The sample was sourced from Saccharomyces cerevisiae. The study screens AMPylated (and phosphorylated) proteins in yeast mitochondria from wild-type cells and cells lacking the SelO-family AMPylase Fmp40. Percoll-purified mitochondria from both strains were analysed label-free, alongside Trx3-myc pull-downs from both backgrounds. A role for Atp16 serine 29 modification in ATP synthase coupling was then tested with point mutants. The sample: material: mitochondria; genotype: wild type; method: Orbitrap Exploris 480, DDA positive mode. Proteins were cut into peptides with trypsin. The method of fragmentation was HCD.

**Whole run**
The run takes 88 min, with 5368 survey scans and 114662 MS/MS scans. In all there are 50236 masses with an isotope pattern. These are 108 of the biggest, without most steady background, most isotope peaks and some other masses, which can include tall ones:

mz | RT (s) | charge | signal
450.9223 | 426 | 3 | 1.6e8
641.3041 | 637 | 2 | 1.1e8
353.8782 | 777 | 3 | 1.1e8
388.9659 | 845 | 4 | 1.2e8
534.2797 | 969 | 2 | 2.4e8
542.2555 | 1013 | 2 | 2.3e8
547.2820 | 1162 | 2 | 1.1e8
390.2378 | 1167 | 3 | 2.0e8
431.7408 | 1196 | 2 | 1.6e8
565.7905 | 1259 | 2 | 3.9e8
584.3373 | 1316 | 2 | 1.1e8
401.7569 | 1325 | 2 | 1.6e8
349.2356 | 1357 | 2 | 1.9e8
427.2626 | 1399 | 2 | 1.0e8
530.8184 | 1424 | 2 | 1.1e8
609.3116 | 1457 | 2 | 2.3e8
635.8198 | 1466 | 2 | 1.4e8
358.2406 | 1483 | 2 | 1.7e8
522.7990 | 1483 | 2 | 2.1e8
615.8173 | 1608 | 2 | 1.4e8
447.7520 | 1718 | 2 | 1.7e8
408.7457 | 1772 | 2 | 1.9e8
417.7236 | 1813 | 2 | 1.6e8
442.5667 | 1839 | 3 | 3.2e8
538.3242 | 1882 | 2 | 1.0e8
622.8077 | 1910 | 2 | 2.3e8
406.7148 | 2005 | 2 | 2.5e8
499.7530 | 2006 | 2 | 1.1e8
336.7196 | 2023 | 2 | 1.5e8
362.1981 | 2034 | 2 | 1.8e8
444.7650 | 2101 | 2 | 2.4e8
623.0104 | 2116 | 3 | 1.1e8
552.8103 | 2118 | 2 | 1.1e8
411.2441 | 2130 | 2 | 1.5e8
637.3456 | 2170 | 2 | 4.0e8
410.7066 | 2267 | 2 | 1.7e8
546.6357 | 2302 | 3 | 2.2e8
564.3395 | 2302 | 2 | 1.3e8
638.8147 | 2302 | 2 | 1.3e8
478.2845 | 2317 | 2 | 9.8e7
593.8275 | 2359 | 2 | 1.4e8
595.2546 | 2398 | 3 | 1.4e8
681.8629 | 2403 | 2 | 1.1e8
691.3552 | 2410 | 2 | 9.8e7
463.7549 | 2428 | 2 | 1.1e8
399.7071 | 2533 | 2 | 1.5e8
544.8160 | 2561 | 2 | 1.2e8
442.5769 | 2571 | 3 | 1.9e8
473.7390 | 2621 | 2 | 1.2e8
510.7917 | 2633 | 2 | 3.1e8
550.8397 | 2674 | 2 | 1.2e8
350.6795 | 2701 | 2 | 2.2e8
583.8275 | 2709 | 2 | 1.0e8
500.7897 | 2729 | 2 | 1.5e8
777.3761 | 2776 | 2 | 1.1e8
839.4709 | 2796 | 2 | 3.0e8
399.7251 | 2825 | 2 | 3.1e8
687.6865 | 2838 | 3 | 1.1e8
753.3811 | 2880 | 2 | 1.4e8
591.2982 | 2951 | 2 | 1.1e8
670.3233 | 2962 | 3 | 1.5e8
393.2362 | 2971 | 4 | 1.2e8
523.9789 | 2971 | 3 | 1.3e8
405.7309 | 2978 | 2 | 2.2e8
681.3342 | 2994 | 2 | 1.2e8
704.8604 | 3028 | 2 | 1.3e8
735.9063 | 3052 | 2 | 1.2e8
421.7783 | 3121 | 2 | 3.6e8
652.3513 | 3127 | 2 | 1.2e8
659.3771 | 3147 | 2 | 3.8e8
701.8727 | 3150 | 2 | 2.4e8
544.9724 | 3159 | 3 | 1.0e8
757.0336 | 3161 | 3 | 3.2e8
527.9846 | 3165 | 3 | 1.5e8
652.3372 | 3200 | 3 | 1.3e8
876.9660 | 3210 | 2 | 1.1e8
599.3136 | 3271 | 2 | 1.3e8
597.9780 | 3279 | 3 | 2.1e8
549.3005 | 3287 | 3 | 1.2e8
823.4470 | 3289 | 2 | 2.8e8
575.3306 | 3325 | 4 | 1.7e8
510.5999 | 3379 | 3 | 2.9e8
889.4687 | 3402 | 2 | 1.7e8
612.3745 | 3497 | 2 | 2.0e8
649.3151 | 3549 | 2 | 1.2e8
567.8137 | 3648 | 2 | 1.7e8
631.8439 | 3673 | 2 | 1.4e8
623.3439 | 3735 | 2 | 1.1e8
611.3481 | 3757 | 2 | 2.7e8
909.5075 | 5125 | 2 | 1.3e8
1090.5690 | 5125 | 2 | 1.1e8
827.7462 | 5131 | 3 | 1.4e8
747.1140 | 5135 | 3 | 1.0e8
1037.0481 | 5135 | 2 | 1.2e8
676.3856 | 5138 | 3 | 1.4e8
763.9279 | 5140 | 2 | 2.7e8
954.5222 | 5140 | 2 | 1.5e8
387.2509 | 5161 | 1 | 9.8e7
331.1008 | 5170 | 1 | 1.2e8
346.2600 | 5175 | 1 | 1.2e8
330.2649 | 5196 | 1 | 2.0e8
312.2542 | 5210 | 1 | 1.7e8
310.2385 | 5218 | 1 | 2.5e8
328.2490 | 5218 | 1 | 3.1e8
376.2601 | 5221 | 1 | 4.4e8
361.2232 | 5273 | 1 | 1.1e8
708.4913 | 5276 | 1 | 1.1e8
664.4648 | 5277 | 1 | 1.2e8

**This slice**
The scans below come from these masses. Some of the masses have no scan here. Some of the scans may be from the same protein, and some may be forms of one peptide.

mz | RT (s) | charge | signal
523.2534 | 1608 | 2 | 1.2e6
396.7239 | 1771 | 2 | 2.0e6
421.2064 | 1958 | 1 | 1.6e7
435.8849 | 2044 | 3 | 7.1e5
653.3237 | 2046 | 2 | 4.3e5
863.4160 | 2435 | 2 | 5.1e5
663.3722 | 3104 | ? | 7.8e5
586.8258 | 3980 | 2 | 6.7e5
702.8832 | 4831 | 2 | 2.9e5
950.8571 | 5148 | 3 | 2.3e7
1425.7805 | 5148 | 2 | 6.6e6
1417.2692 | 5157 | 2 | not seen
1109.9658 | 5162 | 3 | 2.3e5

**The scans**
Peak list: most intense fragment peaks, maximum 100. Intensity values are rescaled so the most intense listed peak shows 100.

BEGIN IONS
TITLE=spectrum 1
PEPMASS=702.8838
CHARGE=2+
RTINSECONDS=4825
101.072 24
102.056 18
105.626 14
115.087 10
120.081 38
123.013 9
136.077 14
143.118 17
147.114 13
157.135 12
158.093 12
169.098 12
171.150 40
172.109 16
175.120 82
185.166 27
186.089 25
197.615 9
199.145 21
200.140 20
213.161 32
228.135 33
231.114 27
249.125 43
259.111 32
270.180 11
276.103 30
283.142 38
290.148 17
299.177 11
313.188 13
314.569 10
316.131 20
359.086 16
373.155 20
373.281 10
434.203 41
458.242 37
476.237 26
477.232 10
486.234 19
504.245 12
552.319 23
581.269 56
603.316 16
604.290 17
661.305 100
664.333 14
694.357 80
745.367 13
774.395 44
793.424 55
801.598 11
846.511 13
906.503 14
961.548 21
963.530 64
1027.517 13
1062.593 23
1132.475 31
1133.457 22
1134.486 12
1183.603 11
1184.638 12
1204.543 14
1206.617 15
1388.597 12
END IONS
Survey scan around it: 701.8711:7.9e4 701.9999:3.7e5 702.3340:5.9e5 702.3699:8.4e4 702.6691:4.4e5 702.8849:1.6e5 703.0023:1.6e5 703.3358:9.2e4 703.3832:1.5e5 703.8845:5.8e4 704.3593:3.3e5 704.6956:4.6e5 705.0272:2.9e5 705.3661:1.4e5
Assignment: VVNMDSISWLIK
Probability: 90%
Alternative assignments: none in contention
From: Cytochrome b translational activator protein CBS1, mitochondrial (CBS1, P14066)
Fragment ions: 147.114 (y1+) | 373.281 (y3+) | 846.511 (y7+) | 961.548 (y8+) | 1206.617 (y10+) | 199.145 (b2+) | 313.188 (b3+) | 171.150 (a2+)

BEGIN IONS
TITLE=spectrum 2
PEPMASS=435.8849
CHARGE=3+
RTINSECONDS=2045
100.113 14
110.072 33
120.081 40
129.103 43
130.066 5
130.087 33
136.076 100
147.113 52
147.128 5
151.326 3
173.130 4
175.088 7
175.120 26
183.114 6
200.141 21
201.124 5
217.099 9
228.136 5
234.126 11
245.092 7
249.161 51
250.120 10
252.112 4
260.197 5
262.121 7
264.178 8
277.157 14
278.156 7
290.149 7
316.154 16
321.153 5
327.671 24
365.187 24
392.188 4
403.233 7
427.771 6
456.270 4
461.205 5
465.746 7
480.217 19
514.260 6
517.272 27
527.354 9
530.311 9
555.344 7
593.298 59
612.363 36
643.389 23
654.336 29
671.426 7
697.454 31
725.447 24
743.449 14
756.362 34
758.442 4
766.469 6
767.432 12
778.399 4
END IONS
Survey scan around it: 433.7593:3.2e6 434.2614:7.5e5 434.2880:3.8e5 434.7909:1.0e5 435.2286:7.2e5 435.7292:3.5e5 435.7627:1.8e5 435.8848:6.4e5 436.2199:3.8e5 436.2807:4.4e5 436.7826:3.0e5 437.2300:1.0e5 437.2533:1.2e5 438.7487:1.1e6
Assignment: NFNYIHNLDR
Probability: 99%
Alternative assignments: none in contention
From: Cytochrome b translational activator protein CBS1, mitochondrial (CBS1, P14066)
Fragment ions: 175.120 (y1+) | 290.149 (y2+) | 403.233 (y3+) | 517.272 (y4+) | 654.336 (y5+) | 327.671 (y5++) | 465.746 (y7++) | 262.121 (b2+) | 514.260 (y8-NH3++) | 245.092 (b2-NH3+) | 234.126 (a2+) | 110.072 (imm(H)) | 120.081 (imm(F)) | 136.076 (imm(Y))

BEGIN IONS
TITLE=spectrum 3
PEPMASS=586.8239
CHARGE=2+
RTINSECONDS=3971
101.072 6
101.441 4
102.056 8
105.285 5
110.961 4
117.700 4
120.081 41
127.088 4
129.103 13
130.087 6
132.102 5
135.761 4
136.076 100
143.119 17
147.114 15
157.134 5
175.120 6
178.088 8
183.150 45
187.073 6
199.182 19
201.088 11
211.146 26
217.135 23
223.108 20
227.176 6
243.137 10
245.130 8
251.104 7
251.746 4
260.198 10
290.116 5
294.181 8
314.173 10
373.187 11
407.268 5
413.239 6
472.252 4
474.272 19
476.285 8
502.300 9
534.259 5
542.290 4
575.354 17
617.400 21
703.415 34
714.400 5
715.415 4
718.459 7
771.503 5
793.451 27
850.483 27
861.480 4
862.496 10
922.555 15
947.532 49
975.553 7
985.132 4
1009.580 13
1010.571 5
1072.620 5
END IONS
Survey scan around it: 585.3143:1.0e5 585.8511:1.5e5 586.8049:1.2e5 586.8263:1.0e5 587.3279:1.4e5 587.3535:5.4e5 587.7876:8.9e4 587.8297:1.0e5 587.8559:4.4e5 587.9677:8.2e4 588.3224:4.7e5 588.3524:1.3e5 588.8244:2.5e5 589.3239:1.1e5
Assignment: YSGFTPILFK
Probability: 99%
Alternative assignments: none in contention
From: Mitochondrial phosphate carrier protein (MIR1, P23641)
Fragment ions: 147.114 (y1+) | 294.181 (y2+) | 407.268 (y3+) | 617.400 (y5+) | 718.459 (y6+) | 922.555 (y8+) | 1009.580 (y9+) | 251.104 (b2+) | 129.103 (y1-H2O+) | 130.087 (y1-NH3+) | 290.116 (b3-H2O+) | 223.108 (a2+) | 120.081 (imm(F)) | 136.076 (imm(Y))

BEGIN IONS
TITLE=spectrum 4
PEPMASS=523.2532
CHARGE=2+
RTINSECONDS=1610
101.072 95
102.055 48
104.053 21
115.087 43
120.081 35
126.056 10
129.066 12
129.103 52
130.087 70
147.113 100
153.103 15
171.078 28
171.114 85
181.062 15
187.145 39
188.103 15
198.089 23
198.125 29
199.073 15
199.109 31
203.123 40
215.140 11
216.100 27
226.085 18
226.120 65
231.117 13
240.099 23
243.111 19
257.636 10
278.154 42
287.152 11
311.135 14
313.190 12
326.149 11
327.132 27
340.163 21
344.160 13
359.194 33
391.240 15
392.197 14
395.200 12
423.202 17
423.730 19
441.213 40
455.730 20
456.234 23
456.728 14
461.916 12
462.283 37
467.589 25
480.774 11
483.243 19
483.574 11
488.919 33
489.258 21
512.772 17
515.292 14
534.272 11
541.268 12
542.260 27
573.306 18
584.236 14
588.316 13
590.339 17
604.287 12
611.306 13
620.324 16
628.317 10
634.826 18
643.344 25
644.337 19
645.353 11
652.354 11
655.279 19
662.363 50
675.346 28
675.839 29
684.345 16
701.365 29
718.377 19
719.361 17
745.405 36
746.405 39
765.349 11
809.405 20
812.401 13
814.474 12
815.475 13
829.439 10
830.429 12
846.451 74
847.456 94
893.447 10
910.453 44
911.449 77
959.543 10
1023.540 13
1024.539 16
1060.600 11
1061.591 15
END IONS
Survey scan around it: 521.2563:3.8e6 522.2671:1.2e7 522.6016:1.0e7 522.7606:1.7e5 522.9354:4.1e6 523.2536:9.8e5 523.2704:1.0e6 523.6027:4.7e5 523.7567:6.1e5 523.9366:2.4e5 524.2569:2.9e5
Assignment: (-17.03)-QSEQQALMK
Probability: 99%
Alternative assignments: none in contention
From: Assembly factor CBP4 (CBP4, P37267)
Fragment ions: 147.113 (y1+) | 278.154 (y2+) | 391.240 (y3+) | 462.283 (y4+) | 590.339 (y5+) | 847.456 (y7+) | 199.073 (b2+) | 584.236 (b5+) | 655.279 (b6+) | 129.103 (y1-H2O+) | 130.087 (y1-NH3+) | 573.306 (y5-NH3+) | 287.152 (y5-NH3++) | 701.365 (y6-NH3+) | 829.439 (y7-H2O+) | 830.429 (y7-NH3+) | 181.062 (b2-H2O+) | 171.078 (a2+) | 101.072 (imm(Q)) | 102.055 (imm(E)) | 104.053 (imm(M))

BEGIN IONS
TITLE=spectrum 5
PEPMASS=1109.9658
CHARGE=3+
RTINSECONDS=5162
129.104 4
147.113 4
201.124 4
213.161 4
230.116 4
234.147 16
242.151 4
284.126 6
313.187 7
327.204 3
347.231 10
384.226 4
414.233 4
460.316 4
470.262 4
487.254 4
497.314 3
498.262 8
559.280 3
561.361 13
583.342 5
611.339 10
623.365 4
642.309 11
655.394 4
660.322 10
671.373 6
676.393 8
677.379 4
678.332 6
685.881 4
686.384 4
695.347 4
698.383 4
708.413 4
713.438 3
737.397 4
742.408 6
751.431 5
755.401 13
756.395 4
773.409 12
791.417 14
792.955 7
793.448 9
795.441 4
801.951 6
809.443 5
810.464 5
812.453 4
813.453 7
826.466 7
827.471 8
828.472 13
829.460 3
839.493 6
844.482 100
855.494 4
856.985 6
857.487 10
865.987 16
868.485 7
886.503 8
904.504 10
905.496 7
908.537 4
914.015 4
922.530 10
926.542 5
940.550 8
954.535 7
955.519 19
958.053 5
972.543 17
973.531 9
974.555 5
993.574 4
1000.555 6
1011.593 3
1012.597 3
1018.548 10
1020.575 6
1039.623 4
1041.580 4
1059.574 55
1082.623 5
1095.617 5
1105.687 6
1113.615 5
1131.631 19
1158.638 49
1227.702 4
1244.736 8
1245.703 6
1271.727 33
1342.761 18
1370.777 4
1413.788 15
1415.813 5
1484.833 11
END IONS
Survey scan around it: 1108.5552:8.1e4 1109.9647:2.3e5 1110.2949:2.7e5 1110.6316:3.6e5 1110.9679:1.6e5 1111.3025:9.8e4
Assignment: LSSTSTTLLNLLSGLTAGLAAAIVSQPADTLLSK
Probability: 99%
Alternative assignments: none in contention
From: Mitochondrial phosphate carrier protein (MIR1, P23641)
Fragment ions: 147.113 (y1+) | 234.147 (y2+) | 347.231 (y3+) | 460.316 (y4+) | 561.361 (y5+) | 676.393 (y6+) | 844.482 (y8+) | 972.543 (y9+) | 1059.574 (y10+) | 1158.638 (y11+) | 1271.727 (y12+) | 1342.761 (y13+) | 1413.788 (y14+) | 1484.833 (y15+) | 914.015 (y19++) | 201.124 (b2+) | 678.332 (b7+) | 791.417 (b8+) | 904.504 (b9+) | 1018.548 (b10+) | 1131.631 (b11+) | 129.104 (y1-H2O+) | 826.466 (y8-H2O+) | 414.233 (y8-NH3++) | 954.535 (y9-H2O+) | 955.519 (y9-NH3+) | 905.496 (y19-NH3++) | 559.280 (b6-H2O+) | 660.322 (b7-H2O+) | 773.409 (b8-H2O+) | 1113.615 (b11-H2O+) | 1227.702 (b12-NH3+) | 213.161 (IV internal) | 230.116 (TAG internal) | 242.151 (AGL internal) | 284.126 (PAD internal) | 313.187 (AGLA internal) | 327.204 (LAAA internal) | 611.339 (PADTLL internal)

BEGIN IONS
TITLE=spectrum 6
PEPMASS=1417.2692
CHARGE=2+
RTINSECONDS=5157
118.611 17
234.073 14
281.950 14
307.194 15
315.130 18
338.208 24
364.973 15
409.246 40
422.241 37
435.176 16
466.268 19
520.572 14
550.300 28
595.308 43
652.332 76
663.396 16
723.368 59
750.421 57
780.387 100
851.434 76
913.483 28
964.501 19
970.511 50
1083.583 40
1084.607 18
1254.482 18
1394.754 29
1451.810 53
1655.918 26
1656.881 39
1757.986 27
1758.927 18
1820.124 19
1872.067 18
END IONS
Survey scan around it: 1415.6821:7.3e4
Assignment: (-17.03)-QIIAGEGAGALLTGFGPTLLGYSIQGAFK
Probability: 99%
Alternative assignments: none in contention
From: Mitochondrial phosphate carrier protein (MIR1, P23641)
Fragment ions: 422.241 (y4+) | 550.300 (y5+) | 750.421 (y7+) | 913.483 (y8+) | 970.511 (y9+) | 1083.583 (y10+) | 1394.754 (y13+) | 1451.810 (y14+) | 338.208 (b3+) | 409.246 (b4+) | 466.268 (b5+) | 595.308 (b6+) | 652.332 (b7+) | 723.368 (b8+) | 780.387 (b9+) | 851.434 (b10+) | 964.501 (b11+) | 315.130 (AGEG internal)

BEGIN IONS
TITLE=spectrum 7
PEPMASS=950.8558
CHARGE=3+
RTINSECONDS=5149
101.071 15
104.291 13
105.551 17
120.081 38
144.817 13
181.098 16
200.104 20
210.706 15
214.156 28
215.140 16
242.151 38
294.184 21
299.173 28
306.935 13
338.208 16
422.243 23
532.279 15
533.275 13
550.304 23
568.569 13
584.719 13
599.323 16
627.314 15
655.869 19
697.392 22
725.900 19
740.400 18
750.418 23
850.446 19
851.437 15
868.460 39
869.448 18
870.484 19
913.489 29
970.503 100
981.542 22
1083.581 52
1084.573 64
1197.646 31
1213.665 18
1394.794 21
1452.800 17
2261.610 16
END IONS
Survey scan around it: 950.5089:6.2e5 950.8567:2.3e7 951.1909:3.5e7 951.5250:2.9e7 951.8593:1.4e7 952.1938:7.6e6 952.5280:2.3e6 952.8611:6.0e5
Relative to scan 6, this peptide measures about 17.02 Da heavier. Recurring here: scan 6's y4+, y5+, y7+, y8+, y9+ and y10+. Shifted by that mass: scan 6's b8+ to 740.400, b10+ to 868.460, b11+ to 981.542.
Assignment: QIIAGEGAGALLTGFGPTLLGYSIQGAFK
Probability: 90%
Alternative assignments: none in contention
From: Mitochondrial phosphate carrier protein (MIR1, P23641)
Fragment ions: 294.184 (y2+) | 422.243 (y4+) | 550.304 (y5+) | 750.418 (y7+) | 913.489 (y8+) | 970.503 (y9+) | 1083.581 (y10+) | 1394.794 (y13+) | 242.151 (b2+) | 740.400 (b8+) | 868.460 (b10+) | 981.542 (b11+) | 533.275 (y5-NH3+) | 338.208 (b3-NH3+) | 850.446 (b10-H2O+) | 851.437 (b10-NH3+) | 101.071 (a1+) | 214.156 (a2+) | 200.104 (AGA internal) | 215.140 (LT internal) | 299.173 (IQG internal) | 120.081 (imm(F))

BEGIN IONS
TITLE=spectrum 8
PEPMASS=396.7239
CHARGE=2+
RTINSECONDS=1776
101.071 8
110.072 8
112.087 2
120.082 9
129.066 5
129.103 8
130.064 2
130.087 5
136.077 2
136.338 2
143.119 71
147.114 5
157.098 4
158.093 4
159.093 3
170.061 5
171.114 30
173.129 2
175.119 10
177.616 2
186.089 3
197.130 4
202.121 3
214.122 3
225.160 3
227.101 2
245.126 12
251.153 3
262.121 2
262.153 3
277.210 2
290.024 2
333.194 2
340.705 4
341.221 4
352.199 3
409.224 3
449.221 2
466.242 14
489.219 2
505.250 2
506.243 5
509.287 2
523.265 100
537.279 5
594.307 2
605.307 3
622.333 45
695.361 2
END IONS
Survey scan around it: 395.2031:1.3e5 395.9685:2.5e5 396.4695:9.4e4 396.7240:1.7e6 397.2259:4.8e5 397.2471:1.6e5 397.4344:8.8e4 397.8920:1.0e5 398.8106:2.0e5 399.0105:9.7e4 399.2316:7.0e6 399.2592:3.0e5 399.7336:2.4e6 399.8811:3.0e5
Assignment: GLVGGFSR
Probability: 99%
Alternative assignments: none in contention
From: Mitochondrial phosphate carrier protein (MIR1, P23641)
Fragment ions: 175.119 (y1+) | 262.153 (y2+) | 409.224 (y3+) | 466.242 (y4+) | 523.265 (y5+) | 622.333 (y6+) | 171.114 (b2+) | 158.093 (y1-NH3+) | 245.126 (y2-NH3+) | 449.221 (y4-NH3+) | 505.250 (y5-H2O+) | 506.243 (y5-NH3+) | 605.307 (y6-NH3+) | 143.119 (a2+) | 129.103 (VG-CO internal) | 157.098 (VG internal) | 214.122 (VGG internal) | 262.121 (GGF internal) | 112.087 (imm(R-NH3)) | 120.082 (imm(F))

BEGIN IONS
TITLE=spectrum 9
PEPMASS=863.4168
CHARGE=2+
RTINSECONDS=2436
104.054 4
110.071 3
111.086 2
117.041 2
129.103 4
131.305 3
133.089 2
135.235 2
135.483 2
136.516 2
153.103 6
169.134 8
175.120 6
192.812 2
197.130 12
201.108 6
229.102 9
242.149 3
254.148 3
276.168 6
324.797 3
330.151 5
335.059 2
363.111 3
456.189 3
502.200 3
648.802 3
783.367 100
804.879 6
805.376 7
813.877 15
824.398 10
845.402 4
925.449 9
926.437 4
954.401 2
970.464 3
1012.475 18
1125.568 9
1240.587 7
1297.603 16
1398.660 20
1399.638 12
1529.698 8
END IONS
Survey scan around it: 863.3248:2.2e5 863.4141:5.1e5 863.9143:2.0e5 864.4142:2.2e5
Assignment: VPMTGDLSTGNTFETR
Probability: 99%
Alternative assignments: none in contention
From: Cytochrome b translational activator protein CBS1, mitochondrial (CBS1, P14066)
Fragment ions: 175.120 (y1+) | 276.168 (y2+) | 824.398 (y7+) | 925.449 (y8+) | 1012.475 (y9+) | 1125.568 (y10+) | 1240.587 (y11+) | 1297.603 (y12+) | 1398.660 (y13+) | 1529.698 (y14+) | 813.877 (y15++) | 197.130 (b2+) | 804.879 (y15-H2O++) | 805.376 (y15-NH3++) | 783.367 (b8-H2O+) | 169.134 (a2+) | 201.108 (PM-CO internal) | 229.102 (PM internal) | 330.151 (PMT internal) | 502.200 (PMTGD internal) | 104.054 (imm(M))

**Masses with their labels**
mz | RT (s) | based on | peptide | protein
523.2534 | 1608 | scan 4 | (-17.03)-QSEQQALMK | CBP4
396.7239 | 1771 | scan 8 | GLVGGFSR | MIR1
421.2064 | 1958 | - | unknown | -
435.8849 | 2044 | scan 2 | NFNYIHNLDR | CBS1
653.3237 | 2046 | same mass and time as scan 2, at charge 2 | NFNYIHNLDR | CBS1
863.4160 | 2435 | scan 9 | VPMTGDLSTGNTFETR | CBS1
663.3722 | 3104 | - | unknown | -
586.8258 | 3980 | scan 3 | YSGFTPILFK | MIR1
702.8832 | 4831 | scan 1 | VVNMDSISWLIK | CBS1
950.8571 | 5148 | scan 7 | QIIAGEGAGALLTGFGPTLLGYSIQGAFK | MIR1
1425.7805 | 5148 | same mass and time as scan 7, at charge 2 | QIIAGEGAGALLTGFGPTLLGYSIQGAFK | MIR1
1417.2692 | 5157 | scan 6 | (-17.03)-QIIAGEGAGALLTGFGPTLLGYSIQGAFK | MIR1
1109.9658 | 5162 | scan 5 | LSSTSTTLLNLLSGLTAGLAAAIVSQPADTLLSK | MIR1

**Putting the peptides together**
- Scans 1, 2 and 9: 3 peptides of Cytochrome b translational activator protein CBS1, mitochondrial (CBS1, P14066). These scans cover residues 77-92, 128-137 and 140-151 of its 229 residues.
- Scans 3, 5, 6, 7 and 8: 4 peptides of Mitochondrial phosphate carrier protein (MIR1, P23641). These scans cover residues 62-90, 152-159, 170-179 and 208-241 of its 311 residues.